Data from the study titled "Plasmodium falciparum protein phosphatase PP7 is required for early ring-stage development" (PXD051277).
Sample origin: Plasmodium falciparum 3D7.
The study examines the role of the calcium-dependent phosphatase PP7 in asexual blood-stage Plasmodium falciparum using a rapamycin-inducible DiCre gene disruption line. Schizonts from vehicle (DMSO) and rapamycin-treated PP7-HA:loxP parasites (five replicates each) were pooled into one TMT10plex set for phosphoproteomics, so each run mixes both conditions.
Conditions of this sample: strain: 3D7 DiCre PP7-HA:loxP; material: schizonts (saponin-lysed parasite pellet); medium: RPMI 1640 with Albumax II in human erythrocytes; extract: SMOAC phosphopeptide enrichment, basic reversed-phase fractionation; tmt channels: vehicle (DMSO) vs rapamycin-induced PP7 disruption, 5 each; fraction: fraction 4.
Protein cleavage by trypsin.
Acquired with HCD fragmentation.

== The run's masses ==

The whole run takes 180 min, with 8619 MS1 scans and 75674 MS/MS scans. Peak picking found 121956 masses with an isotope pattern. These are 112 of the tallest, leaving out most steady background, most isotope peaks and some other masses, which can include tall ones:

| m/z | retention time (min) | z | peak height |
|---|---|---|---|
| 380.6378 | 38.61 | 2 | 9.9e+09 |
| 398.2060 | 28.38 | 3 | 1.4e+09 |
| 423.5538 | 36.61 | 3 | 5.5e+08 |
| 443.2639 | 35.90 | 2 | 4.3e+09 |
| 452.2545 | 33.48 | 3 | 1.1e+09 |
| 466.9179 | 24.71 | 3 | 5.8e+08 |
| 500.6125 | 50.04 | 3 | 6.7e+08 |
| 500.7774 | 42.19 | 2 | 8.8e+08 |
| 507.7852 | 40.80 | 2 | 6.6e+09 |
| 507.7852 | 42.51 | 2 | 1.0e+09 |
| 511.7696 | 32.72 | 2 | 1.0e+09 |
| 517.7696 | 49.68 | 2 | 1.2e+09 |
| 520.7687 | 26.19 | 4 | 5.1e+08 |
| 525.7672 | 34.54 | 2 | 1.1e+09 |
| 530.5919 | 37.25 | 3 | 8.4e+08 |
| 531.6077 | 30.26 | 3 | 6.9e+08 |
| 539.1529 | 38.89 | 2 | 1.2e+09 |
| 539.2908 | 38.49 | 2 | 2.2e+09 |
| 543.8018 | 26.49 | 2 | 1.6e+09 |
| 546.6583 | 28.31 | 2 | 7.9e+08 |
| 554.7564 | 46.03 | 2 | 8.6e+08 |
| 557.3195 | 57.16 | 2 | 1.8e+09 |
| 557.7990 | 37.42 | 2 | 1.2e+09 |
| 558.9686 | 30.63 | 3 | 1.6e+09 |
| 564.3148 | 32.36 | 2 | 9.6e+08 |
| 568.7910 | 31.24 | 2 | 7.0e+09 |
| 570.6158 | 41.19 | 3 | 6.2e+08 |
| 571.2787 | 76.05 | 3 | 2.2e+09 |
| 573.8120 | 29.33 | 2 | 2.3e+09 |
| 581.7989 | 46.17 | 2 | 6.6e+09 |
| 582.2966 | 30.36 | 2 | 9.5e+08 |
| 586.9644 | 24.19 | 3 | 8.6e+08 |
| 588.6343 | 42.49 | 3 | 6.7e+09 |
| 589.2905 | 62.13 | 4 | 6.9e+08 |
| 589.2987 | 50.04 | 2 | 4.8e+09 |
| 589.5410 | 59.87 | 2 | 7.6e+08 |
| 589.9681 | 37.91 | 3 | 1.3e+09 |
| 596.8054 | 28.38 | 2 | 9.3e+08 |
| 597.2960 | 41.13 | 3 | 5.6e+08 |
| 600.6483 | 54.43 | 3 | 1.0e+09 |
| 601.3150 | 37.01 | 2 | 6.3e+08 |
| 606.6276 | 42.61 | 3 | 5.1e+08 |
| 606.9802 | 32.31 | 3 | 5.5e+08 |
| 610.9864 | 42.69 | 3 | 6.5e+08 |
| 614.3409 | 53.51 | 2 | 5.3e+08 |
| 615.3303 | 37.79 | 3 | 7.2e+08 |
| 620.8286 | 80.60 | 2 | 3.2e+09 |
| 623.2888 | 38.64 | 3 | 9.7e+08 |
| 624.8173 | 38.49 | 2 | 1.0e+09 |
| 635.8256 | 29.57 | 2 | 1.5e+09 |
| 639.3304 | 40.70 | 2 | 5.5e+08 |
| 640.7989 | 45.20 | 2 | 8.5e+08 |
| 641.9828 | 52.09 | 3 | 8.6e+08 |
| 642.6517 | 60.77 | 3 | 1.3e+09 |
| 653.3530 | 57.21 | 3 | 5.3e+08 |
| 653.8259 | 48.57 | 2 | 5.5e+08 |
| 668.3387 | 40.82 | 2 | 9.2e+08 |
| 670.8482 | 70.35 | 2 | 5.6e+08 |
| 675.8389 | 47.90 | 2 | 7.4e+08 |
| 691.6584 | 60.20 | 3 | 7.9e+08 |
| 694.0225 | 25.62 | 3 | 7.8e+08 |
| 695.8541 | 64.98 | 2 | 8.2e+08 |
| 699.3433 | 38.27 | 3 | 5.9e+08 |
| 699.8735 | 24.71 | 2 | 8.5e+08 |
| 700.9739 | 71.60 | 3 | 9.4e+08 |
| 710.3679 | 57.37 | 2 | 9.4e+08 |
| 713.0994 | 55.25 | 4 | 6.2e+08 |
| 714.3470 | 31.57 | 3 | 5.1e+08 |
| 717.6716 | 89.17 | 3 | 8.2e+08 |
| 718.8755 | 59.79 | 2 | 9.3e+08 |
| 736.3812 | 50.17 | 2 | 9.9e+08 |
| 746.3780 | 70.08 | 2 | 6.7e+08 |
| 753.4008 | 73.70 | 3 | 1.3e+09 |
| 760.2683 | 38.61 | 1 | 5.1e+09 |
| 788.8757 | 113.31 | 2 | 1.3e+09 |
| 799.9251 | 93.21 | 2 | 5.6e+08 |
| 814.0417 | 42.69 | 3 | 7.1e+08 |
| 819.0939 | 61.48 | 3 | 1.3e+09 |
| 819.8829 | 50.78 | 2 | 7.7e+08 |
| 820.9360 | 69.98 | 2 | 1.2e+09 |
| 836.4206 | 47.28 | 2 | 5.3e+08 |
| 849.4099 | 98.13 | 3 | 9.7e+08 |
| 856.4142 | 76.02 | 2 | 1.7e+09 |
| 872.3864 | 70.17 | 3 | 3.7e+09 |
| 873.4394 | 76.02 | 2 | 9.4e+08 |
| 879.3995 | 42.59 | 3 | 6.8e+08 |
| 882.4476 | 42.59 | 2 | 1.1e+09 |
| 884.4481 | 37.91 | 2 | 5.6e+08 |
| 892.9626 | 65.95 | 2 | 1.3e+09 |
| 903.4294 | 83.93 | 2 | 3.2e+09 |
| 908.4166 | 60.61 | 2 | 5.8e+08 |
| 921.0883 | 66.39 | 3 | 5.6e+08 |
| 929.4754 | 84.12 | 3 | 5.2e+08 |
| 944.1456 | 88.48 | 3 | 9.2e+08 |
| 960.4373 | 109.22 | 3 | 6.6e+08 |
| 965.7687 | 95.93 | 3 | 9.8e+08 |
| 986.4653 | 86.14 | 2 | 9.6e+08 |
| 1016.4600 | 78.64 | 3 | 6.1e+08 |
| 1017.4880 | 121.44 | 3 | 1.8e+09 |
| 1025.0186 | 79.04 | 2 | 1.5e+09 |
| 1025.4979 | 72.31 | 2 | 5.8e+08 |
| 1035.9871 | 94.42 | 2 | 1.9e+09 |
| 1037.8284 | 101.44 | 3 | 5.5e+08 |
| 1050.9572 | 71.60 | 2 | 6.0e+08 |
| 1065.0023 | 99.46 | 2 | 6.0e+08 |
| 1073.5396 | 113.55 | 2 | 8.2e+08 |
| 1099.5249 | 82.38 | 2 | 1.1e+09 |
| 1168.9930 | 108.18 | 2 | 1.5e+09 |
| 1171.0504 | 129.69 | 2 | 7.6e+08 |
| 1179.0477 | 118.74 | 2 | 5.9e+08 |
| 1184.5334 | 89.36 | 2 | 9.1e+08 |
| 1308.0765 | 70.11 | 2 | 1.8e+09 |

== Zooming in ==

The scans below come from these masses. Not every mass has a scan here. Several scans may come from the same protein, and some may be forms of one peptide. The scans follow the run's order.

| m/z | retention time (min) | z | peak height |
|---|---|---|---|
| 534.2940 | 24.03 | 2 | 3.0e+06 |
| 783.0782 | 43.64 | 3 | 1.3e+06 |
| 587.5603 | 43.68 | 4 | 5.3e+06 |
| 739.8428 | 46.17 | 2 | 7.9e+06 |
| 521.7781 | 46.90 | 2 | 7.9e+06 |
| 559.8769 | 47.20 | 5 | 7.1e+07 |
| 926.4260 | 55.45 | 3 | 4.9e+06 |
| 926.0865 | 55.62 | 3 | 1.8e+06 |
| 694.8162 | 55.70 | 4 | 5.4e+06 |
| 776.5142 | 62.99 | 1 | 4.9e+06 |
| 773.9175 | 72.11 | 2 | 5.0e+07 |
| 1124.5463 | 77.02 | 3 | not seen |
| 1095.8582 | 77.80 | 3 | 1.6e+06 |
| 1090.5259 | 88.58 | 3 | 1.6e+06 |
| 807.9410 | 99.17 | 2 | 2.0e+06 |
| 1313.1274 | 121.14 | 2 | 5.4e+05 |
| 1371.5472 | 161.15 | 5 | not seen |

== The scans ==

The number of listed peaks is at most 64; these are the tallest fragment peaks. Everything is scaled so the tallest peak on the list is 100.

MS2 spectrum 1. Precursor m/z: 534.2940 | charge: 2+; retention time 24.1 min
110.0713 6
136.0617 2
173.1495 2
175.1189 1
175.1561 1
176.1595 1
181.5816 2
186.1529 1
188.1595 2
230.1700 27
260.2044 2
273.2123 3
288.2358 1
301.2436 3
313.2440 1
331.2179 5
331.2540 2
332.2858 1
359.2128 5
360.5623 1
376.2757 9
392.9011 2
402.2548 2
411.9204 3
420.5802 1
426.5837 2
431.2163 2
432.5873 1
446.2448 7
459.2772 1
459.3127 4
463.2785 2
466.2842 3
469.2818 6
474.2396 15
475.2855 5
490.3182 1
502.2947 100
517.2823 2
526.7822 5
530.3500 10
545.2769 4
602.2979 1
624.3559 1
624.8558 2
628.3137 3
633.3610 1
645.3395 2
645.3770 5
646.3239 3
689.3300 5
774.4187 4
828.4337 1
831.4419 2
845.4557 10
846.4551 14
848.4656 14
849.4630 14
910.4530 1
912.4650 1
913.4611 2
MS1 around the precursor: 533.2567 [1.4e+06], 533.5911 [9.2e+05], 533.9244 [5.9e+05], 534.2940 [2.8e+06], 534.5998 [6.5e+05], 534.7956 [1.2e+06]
First choice: [TMT6plex]-ESGYRAR
Probability: 0.90
Fragment matches: tag ion = 230.1700; b2 = 446.2448; b1 = 359.2128; a1 = 331.2179; y3 = 402.2548; y1 = 175.1189

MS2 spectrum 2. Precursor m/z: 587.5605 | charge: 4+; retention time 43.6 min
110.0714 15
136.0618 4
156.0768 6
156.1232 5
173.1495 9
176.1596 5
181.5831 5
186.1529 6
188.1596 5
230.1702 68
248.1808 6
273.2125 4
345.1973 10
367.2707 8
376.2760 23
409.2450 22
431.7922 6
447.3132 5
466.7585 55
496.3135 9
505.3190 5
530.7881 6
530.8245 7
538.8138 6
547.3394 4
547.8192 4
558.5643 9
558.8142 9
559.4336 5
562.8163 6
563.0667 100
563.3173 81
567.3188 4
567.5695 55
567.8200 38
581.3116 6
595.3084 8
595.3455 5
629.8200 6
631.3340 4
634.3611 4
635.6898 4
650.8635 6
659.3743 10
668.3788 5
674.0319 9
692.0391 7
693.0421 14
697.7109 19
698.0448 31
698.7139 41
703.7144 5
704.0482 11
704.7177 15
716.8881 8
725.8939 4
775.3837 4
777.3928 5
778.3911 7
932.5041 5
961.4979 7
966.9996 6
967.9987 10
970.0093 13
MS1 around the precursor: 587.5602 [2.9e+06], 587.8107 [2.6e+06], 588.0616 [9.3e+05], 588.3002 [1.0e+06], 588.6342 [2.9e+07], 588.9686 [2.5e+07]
First choice: [TMT6plex]-DK[TMT6plex]DDQES[Phospho]EEK[TMT6plex]K[TMT6plex]
Probability: 0.99
Fragment matches: precursor-H3PO4^4+ = 563.0667; precursor-H3PO4^4+ isotope = 563.3173; tag ion = 230.1702; b4^2+ = 466.7585; y1 = 376.2760; b3^2+ = 409.2450; b1 = 345.1973; y7-H3PO4^2+ = 659.3743; y4^2+ = 496.3135; y8-H3PO4^2+ = 716.8881; b6^2+ = 595.3084; y2^2+ = 367.2707; y5-H3PO4^2+ = 530.8245; y3^2+ = 431.7922; b5^2+ = 530.7881; b7-H3PO4^2+ = 629.8200; y6-H3PO4^2+ = 595.3455; b4 = 932.5041

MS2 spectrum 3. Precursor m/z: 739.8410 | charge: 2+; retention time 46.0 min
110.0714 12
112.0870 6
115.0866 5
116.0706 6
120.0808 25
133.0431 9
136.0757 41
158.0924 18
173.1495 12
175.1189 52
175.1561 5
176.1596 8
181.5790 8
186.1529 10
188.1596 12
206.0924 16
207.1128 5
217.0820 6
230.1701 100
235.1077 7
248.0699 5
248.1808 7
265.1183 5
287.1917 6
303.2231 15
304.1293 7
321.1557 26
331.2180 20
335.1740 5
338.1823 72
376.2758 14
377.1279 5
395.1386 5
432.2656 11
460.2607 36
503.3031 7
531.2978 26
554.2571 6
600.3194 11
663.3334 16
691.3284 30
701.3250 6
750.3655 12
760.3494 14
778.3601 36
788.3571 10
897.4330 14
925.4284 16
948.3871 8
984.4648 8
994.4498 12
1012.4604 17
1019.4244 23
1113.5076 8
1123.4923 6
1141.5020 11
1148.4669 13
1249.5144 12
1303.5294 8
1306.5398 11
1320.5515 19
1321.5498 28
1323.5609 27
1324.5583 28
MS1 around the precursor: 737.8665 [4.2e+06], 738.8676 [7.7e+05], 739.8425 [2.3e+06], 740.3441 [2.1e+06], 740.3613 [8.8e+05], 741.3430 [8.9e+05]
First choice: [TMT6plex]-TEAC[Carbamidomethyl]SFSEYR
Probability: 0.99
Fragment matches: tag ion = 230.1701; y2 = 338.1823; y1 = 175.1189; imm Y = 136.0757; b5 = 778.3601; b2 = 460.2607; b4 = 691.3284; b3 = 531.2978; y2-NH3 = 321.1557; imm F = 120.0808; y8 = 1019.4244; b1 = 331.2180; y1-NH3 = 158.0924; b7 = 1012.4604; b6 = 925.4284; a4 = 663.3334; a1 = 303.2231; a6 = 897.4330; b5-H2O = 760.3494; y9 = 1148.4669; a5 = 750.3655; b7-H2O = 994.4498; b8 = 1141.5020; a2 = 432.2656; y6 = 788.3571; imm C(cam) = 133.0431; y7 = 948.3871; a8 = 1113.5076; a7 = 984.4648; internal SF = 235.1077; a3 = 503.3031; imm R-NH3 = 112.0870; y4 = 554.2571; y5 = 701.3250; b8-H2O = 1123.4923; internal SE = 217.0820; internal C[Carbamidomethyl]SF-H2O = 377.1279; internal SF-CO = 207.1128; internal C[Carbamidomethyl]SF = 395.1386; internal C[Carbamidomethyl]S = 248.0699

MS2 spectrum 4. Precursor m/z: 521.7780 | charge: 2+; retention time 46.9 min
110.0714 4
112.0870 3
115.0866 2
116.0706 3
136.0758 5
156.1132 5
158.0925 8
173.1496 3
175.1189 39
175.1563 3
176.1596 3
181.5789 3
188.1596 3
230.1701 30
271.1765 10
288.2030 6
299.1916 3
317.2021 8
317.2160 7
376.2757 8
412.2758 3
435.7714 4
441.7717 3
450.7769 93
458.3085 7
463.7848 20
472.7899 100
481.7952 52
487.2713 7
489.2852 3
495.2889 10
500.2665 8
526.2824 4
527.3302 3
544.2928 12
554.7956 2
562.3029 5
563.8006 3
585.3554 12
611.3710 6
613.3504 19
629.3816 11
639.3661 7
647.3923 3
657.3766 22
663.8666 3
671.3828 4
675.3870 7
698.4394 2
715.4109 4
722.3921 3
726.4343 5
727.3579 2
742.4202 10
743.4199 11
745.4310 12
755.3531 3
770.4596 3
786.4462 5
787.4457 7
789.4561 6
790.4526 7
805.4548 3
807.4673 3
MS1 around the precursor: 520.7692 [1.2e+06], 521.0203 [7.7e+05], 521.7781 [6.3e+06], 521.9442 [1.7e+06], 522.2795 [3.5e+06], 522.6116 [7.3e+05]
First choice: [TMT6plex]-STS[Phospho]GIIR
Probability: 0.85
Lower-ranked matches: [TMT6plex]-ST[Phospho]SGIIR (prob. 0.10)
The doubt is over which residue is modified.
Fragment matches, assuming the first: precursor-H3PO4^2+ = 472.7899; y1 = 175.1189; tag ion = 230.1701; b5-H3PO4 = 657.3766; b4-H3PO4 = 544.2928; y2-NH3 = 271.1765; y1-NH3 = 158.0925; b1 = 317.2021; y4 = 458.3085; b3-H3PO4 = 487.2713; y2 = 288.2030; b6-H3PO4 = 770.4596; imm R-NH3 = 112.0870; y5-H3PO4 = 527.3302; b5 = 755.3531; a5 = 727.3579

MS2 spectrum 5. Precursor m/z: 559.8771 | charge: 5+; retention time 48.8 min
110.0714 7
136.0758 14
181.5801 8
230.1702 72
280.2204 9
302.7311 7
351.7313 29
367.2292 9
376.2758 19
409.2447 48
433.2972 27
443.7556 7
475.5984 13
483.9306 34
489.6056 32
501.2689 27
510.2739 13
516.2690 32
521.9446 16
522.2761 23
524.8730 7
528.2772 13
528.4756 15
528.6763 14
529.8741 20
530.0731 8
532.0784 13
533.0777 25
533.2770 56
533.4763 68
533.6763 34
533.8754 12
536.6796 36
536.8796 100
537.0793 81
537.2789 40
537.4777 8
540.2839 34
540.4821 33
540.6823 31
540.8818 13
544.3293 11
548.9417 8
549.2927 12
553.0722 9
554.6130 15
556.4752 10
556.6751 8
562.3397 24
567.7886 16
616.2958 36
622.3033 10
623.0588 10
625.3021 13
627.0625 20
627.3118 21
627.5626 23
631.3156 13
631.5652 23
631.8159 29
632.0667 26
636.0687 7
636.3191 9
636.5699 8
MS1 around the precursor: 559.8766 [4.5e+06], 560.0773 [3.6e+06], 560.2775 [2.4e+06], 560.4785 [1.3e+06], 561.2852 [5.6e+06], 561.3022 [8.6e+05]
First choice: unknown

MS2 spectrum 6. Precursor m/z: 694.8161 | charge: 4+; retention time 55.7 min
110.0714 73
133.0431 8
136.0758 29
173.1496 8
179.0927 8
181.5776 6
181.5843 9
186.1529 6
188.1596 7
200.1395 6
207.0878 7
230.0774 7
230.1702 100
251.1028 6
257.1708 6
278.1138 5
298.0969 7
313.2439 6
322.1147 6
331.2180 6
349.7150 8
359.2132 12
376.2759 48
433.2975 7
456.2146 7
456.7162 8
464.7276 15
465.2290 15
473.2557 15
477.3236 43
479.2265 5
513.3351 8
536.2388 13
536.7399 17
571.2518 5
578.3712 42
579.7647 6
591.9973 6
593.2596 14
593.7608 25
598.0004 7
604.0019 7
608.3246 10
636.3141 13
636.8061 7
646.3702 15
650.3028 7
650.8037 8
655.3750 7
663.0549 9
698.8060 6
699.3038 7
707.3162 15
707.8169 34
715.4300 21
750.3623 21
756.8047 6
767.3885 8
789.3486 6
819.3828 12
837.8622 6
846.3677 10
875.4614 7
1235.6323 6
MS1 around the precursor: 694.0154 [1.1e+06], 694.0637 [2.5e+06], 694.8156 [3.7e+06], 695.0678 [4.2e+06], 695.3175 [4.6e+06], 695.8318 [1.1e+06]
First choice: [TMT6plex]-ENYNS[Phospho]HDNIDYNLC[Carbamidomethyl]HTTK[TMT6plex]
Probability: 0.99
Fragment matches: tag ion = 230.1702; imm H = 110.0714; y1 = 376.2759; y2 = 477.3236; y3 = 578.3712; imm Y = 136.0758; b4 = 750.3623; y4 = 715.4300; b7-H3PO4^2+ isotope = 536.7399; b10-H3PO4^2+ = 707.3162; b2 = 473.2557; b8-H3PO4^2+ = 593.2596; b7-H3PO4^2+ = 536.2388; b3 = 636.3141; b5-H3PO4 = 819.3828; b1 = 359.2132; a3 = 608.3246; imm C(cam) = 133.0431; internal DN = 230.0774; y5 = 875.4614; internal C[Carbamidomethyl]H = 298.0969; a1 = 331.2180; internal NY = 278.1138

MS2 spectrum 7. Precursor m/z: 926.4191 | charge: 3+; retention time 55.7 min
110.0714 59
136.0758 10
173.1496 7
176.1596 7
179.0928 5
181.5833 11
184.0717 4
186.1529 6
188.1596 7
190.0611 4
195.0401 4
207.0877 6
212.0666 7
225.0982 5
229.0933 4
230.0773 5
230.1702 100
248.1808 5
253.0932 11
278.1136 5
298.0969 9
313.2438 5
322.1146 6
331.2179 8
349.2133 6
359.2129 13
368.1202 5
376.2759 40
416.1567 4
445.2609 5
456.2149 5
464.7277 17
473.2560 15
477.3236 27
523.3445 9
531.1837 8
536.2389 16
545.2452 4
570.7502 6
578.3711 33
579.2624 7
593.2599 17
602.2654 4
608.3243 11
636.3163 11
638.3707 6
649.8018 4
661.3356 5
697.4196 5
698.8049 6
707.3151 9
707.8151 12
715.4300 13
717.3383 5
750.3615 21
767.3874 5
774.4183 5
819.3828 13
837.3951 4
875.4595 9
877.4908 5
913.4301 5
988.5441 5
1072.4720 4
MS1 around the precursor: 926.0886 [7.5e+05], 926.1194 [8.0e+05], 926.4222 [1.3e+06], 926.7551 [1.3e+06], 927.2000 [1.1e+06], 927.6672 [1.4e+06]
First choice: [TMT6plex]-ENYNS[Phospho]HDNIDYNLC[Carbamidomethyl]HTTK[TMT6plex] at M+1
Probability: 0.99
Fragment matches: tag ion = 230.1702; imm H = 110.0714; y1 = 376.2759; y3 = 578.3711; y2 = 477.3236; b4 = 750.3615; b8-H3PO4^2+ = 593.2599; b7-H3PO4^2+ = 536.2389; b2 = 473.2560; b5-H3PO4 = 819.3828; y4 = 715.4300; b1 = 359.2129; b10-H3PO4^2+ isotope = 707.8151; a3 = 608.3243; b3 = 636.3163; internal HD = 253.0932; imm Y = 136.0758; y5 = 875.4595; b10-H3PO4^2+ = 707.3151; internal C[Carbamidomethyl]H = 298.0969; a1 = 331.2179; y4-H2O^2+ = 349.2133; y6 = 988.5441; internal DN = 230.0773; internal NY = 278.1136; internal HD-CO = 225.0982; y4-H2O = 697.4196; a2 = 445.2609; b9-H3PO4^2+ = 649.8018

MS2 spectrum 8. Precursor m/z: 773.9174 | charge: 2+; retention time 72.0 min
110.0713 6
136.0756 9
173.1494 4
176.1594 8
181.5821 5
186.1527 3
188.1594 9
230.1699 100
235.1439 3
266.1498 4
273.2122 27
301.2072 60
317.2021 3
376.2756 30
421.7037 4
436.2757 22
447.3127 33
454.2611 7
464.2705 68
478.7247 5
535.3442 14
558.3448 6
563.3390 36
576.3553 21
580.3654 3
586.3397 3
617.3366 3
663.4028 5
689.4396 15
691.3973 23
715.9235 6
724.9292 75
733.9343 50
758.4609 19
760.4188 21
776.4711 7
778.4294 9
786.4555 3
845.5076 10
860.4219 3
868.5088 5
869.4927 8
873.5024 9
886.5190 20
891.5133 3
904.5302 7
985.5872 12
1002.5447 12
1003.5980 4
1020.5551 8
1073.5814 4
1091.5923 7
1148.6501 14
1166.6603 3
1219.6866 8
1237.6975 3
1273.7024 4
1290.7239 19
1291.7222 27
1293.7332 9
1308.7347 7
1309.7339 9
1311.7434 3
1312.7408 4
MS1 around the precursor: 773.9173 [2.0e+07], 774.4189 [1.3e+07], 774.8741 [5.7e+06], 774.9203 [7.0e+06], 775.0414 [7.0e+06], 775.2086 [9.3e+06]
First choice: [TMT6plex]-AYVQS[Phospho]IEAK[TMT6plex]
Probability: 0.99
Fragment matches: tag ion = 230.1699; precursor-H3PO4^2+ = 724.9292; b2 = 464.2705; b1 = 301.2072; b3 = 563.3390; y2 = 447.3127; y1 = 376.2756; a1 = 273.2122; b4 = 691.3973; a2 = 436.2757; b5-H3PO4 = 760.4188; y3 = 576.3553; y6-H3PO4 = 886.5190; y5-H3PO4 = 758.4609; y4 = 689.4396; a3 = 535.3442; y8-H3PO4 = 1148.6501; y7-H3PO4 = 985.5872; b7-H3PO4 = 1002.5447; imm Y = 136.0756; b6-H3PO4 = 873.5024; y3-H2O = 558.3448; a4 = 663.4028; b8-H3PO4 = 1073.5814

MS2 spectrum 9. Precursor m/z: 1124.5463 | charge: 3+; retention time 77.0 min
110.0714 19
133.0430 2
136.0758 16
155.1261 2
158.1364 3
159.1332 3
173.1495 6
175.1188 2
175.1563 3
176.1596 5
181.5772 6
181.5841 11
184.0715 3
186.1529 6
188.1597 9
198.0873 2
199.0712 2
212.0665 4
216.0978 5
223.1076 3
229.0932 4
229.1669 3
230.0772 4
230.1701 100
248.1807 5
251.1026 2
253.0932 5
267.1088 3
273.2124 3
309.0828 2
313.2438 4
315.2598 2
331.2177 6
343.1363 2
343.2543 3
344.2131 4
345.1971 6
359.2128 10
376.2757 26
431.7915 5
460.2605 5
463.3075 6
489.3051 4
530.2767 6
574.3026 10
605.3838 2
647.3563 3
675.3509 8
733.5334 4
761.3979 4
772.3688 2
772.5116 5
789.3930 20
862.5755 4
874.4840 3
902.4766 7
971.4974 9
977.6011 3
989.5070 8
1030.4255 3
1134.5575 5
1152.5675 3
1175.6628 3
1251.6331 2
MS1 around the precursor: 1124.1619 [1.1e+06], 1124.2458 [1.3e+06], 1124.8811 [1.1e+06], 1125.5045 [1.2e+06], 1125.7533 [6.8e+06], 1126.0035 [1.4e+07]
First choice: [TMT6plex]-ETNTNISYVY[Phospho]N[Deamidated]NNNNITDDEK[TMT6plex]K[TMT6plex]
Probability: 0.15
Lower-ranked matches: [TMT6plex]-ETNTNISYVY[Phospho]NN[Deamidated]NNNITDDEK[TMT6plex]K[TMT6plex] (prob. 0.15); [TMT6plex]-ETNTNISYVY[Phospho]NNNN[Deamidated]NITDDEK[TMT6plex]K[TMT6plex] (prob. 0.15); [TMT6plex]-ETNTNISYVY[Phospho]NNN[Deamidated]NNITDDEK[TMT6plex]K[TMT6plex] (prob. 0.15); another sequence or form (prob. 0.40)
Fragment matches, assuming the first: tag ion = 230.1701; y1 = 376.2757; b5 = 789.3930; imm Y = 136.0758; b1 = 359.2128; b3 = 574.3026; b7-H2O = 971.4974; b7 = 989.5070; b4 = 675.3509; b6 = 902.4766; a1 = 331.2177; b2 = 460.2605; b8-H2O = 1134.5575; y3^2+ = 431.7915; a5 = 761.3979; y2 = 733.5334; y3 = 862.5755; y4^2+ = 489.3051; a4 = 647.3563; a6 = 874.4840; b8 = 1152.5675; y6-H2O = 1175.6628; y4 = 977.6011; b5-NH3 = 772.3688; internal NNN = 343.1363; b9 = 1251.6331

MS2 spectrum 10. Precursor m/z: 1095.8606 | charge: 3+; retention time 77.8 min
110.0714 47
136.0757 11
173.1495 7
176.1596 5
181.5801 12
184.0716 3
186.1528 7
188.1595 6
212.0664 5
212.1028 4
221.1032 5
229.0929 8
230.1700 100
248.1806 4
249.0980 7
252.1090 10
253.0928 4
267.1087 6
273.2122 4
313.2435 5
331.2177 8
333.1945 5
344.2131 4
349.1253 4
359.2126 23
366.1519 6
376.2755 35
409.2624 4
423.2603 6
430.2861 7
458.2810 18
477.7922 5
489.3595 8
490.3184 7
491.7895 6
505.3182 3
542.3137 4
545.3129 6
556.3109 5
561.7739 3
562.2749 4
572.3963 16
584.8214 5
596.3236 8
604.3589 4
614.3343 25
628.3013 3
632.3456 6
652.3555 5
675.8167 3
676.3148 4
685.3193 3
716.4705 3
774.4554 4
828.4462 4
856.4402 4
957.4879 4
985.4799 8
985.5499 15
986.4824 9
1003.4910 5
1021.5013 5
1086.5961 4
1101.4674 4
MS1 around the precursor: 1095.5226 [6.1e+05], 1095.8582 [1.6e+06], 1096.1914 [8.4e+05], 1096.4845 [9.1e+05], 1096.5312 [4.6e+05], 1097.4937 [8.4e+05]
First choice: [TMT6plex]-EVSSPYEHNNIVENNVT[Phospho]PNSDM[Oxidation]LK[TMT6plex] at M+1
Probability: 0.55
Lower-ranked matches: [TMT6plex]-EVSSPYEHNNIVENNVTPNS[Phospho]DM[Oxidation]LK[TMT6plex] at M+1 (prob. 0.20); another sequence or form (prob. 0.25)
The doubt is over which residue is modified.
Fragment matches, assuming the first: tag ion = 230.1700; imm H = 110.0714; y1 = 376.2755; b4-H2O = 614.3343; b1 = 359.2126; b2 = 458.2810; y3-CH4SO = 572.3963; y7-CH4SO = 985.5499; imm Y = 136.0757; y2 = 489.3595; a1 = 331.2177; a2 = 430.2861; b3 = 545.3129; b4 = 632.3456; internal HNN = 366.1519; b7 = 1021.5013; b7-H2O = 1003.4910; y5-CH4SO = 774.4554; b10-NH3^2+ = 685.3193

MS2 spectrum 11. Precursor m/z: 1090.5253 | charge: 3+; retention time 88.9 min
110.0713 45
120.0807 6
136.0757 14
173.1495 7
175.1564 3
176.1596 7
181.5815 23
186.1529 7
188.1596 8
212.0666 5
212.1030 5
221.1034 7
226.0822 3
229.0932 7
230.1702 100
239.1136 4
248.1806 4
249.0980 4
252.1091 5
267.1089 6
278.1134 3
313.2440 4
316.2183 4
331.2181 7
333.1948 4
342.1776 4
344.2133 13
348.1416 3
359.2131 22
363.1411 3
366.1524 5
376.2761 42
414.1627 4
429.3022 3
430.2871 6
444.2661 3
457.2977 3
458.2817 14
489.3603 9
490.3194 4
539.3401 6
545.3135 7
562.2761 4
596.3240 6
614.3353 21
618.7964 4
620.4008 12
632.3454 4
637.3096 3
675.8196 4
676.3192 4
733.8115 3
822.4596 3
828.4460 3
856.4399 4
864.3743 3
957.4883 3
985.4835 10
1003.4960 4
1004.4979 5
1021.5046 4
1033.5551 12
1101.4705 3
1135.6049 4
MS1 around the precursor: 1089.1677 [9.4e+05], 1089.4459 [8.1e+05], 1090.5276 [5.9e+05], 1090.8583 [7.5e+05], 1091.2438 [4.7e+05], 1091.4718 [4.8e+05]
First choice: [TMT6plex]-EVSSPYEHNNIVENNVT[Phospho]PNSDMLK[TMT6plex] at M+1
Probability: 0.55
Lower-ranked matches: [TMT6plex]-EVSSPY[Phospho]EHNNIVENNVTPNSDMLK[TMT6plex] at M+1 (prob. 0.20); [TMT6plex]-EVSS[Phospho]PYEHNNIVENNVTPNSDMLK[TMT6plex] at M+1 (prob. 0.15); another sequence or form (prob. 0.10)
The doubt is over which residue is modified.
Fragment matches, assuming the first: tag ion = 230.1702; imm H = 110.0713; y1 = 376.2761; b1 = 359.2131; b4-H2O = 614.3353; imm Y = 136.0757; b2 = 458.2817; y3 = 620.4008; y7 = 1033.5551; y2 = 489.3603; a1 = 331.2181; b3 = 545.3135; a2 = 430.2871; b7-H2O isotope = 1004.4979; internal HNN = 366.1524; b4 = 632.3454; b7 = 1021.5046; b7-H2O = 1003.4960; internal PNSD = 414.1627; internal NNI = 342.1776; y5 = 822.4596

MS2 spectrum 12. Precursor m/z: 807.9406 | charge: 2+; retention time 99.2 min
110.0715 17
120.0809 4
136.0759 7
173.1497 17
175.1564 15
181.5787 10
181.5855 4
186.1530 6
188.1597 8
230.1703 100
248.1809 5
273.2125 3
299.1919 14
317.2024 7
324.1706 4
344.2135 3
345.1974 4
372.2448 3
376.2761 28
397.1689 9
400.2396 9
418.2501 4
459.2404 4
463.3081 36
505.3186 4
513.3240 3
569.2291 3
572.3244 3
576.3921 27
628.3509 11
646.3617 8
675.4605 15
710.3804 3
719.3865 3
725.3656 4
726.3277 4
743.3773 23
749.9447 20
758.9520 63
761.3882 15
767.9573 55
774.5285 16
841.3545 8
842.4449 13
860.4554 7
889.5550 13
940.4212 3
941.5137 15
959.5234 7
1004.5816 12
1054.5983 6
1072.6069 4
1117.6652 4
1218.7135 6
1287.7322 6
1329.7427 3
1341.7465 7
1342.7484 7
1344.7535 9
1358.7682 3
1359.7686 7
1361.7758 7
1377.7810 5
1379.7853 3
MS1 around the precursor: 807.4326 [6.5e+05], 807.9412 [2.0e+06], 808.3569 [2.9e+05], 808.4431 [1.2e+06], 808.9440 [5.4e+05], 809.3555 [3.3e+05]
First choice: [TMT6plex]-S[Phospho]TIDDVVISK[TMT6plex]
Probability: 0.98
Fragment matches: tag ion = 230.1703; precursor-H3PO4^2+ = 758.9520; y2 = 463.3081; y1 = 376.2761; y3 = 576.3921; b5-H3PO4 = 743.3773; y5 = 774.5285; y4 = 675.4605; b7-H3PO4 = 941.5137; b6-H3PO4 = 842.4449; y6 = 889.5550; y7 = 1004.5816; b4-H3PO4 = 628.3509; b2-H3PO4 = 400.2396; b1 = 397.1689; b5 = 841.3545; y9 = 1218.7135; b8-H3PO4 = 1054.5983; y8 = 1117.6652; b4 = 726.3277; b6 = 940.4212; b3-H3PO4 = 513.3240

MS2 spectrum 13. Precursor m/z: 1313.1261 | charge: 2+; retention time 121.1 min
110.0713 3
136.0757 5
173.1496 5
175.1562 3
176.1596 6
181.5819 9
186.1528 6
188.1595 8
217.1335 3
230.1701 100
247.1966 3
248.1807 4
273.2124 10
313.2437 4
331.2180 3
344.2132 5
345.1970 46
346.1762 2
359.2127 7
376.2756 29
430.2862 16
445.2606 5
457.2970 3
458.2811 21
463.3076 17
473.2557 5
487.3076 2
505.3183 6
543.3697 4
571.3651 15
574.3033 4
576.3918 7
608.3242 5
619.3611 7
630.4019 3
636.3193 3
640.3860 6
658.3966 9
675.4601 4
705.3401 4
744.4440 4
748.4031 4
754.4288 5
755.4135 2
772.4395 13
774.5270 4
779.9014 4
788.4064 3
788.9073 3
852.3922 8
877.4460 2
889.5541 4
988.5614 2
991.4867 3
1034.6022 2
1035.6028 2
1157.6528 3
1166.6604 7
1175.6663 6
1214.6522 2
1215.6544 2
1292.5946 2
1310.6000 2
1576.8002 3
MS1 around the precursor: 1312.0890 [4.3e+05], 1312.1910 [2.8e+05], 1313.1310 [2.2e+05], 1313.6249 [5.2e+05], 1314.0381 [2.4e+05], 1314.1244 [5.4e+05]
Against scan 12, this peptide measures about 1010.37 Da heavier. Recurring here: scan 12's y1, y2, y3, y4, y5 and y6.
First choice: [TMT6plex]-ENYS[Phospho]K[TMT6plex]S[Phospho]T[Phospho]IDDVVISK[TMT6plex]
Probability: 0.95
Fragment matches: tag ion = 230.1701; y1 = 376.2756; y2 = 463.3076; b1 = 359.2127; y3 = 576.3918; b2 = 473.2557; imm Y = 136.0757; a2 = 445.2606; a3 = 608.3242; y6 = 889.5541; y4 = 675.4601; y5 = 774.5270; b4-H3PO4 = 705.3401; a1 = 331.2180; b3 = 636.3193

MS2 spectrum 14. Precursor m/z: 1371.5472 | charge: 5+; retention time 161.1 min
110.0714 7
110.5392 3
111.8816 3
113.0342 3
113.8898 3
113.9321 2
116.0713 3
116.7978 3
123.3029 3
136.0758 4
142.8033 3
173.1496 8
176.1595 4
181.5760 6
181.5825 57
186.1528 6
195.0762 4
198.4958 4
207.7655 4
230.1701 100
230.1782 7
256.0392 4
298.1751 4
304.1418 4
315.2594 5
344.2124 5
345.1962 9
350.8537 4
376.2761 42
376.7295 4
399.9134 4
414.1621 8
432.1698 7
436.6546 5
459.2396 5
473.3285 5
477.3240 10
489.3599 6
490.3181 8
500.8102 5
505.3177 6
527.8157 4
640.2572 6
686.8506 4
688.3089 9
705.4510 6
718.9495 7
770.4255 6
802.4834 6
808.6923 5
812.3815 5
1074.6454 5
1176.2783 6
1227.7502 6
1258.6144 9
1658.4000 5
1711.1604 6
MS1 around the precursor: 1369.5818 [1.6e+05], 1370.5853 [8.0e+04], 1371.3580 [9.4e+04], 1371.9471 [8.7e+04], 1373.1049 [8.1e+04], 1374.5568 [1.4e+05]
First choice: unidentified

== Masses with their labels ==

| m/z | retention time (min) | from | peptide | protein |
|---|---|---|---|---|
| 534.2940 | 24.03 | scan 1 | [TMT6plex]-ESGYRAR | Putative tRNA (cytidine(32)/guanosine(34)-2'-O)-methyltransferase (Q8I365) |
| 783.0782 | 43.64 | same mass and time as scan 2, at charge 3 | [TMT6plex]-DK[TMT6plex]DDQES[Phospho]EEK[TMT6plex]K[TMT6plex] | Putative tRNA (cytidine(32)/guanosine(34)-2'-O)-methyltransferase (Q8I365) |
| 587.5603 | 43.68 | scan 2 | [TMT6plex]-DK[TMT6plex]DDQES[Phospho]EEK[TMT6plex]K[TMT6plex] | Putative tRNA (cytidine(32)/guanosine(34)-2'-O)-methyltransferase (Q8I365) |
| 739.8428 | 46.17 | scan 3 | [TMT6plex]-TEAC[Carbamidomethyl]SFSEYR | 60S ribosomal protein L24, putative (Q8IEM3) |
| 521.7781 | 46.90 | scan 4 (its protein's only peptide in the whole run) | [TMT6plex]-STS[Phospho]GIIR (site uncertain) | Uncharacterized protein (Q8I652) (rests on one peptide) |
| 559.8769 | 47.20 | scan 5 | unknown | - |
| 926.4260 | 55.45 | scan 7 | [TMT6plex]-ENYNS[Phospho]HDNIDYNLC[Carbamidomethyl]HTTK[TMT6plex] at M+1 | Putative tRNA (cytidine(32)/guanosine(34)-2'-O)-methyltransferase (Q8I365) |
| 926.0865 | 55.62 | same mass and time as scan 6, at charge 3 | [TMT6plex]-ENYNS[Phospho]HDNIDYNLC[Carbamidomethyl]HTTK[TMT6plex] | Putative tRNA (cytidine(32)/guanosine(34)-2'-O)-methyltransferase (Q8I365) |
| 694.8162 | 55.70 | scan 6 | [TMT6plex]-ENYNS[Phospho]HDNIDYNLC[Carbamidomethyl]HTTK[TMT6plex] | Putative tRNA (cytidine(32)/guanosine(34)-2'-O)-methyltransferase (Q8I365) |
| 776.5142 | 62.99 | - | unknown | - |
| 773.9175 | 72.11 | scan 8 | [TMT6plex]-AYVQS[Phospho]IEAK[TMT6plex] | 60S ribosomal protein L24, putative (Q8IEM3) |
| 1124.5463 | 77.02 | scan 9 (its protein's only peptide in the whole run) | [TMT6plex]-ETNTNISYVY[Phospho]N[Deamidated]NNNNITDDEK[TMT6plex]K[TMT6plex] (only a guess) | WD repeat-containing protein (Q8IDX4), if the peptide is right (rests on one peptide) |
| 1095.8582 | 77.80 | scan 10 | [TMT6plex]-EVSSPYEHNNIVENNVT[Phospho]PNSDM[Oxidation]LK[TMT6plex] at M+1 (uncertain) | Putative tRNA (cytidine(32)/guanosine(34)-2'-O)-methyltransferase (Q8I365), if the peptide is right |
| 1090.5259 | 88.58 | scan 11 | [TMT6plex]-EVSSPYEHNNIVENNVT[Phospho]PNSDMLK[TMT6plex] at M+1 (site uncertain) | Putative tRNA (cytidine(32)/guanosine(34)-2'-O)-methyltransferase (Q8I365) |
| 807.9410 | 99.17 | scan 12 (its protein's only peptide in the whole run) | [TMT6plex]-S[Phospho]TIDDVVISK[TMT6plex] | WD repeat-containing protein (Q8IDX4) (rests on one peptide) |
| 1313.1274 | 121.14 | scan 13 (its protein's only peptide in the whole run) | [TMT6plex]-ENYS[Phospho]K[TMT6plex]S[Phospho]T[Phospho]IDDVVISK[TMT6plex] | WD repeat-containing protein (Q8IDX4) (rests on one peptide) |
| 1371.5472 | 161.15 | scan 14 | unknown | - |

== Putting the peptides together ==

- Scans 1, 2, 6, 7 and 11: 4 peptides of Putative tRNA (cytidine(32)/guanosine(34)-2'-O)-methyltransferase (PF3D7_0908600, Q8I365). These scans cover residues 18-24, 339-367 and 380-403 of its 507 residues. Scan 10 may belong here too.
- Scans 3 and 8: 2 peptides of 60S ribosomal protein L24, putative (PF3D7_1309100, Q8IEM3). These scans cover residues 10-19 and 102-110 of its 162 residues.
- Scans 12 and 13: 2 peptides of WD repeat-containing protein (PF3D7_1335600, Q8IDX4). These scans cover residues 115-129 of its 411 residues. Scan 9 may belong here too.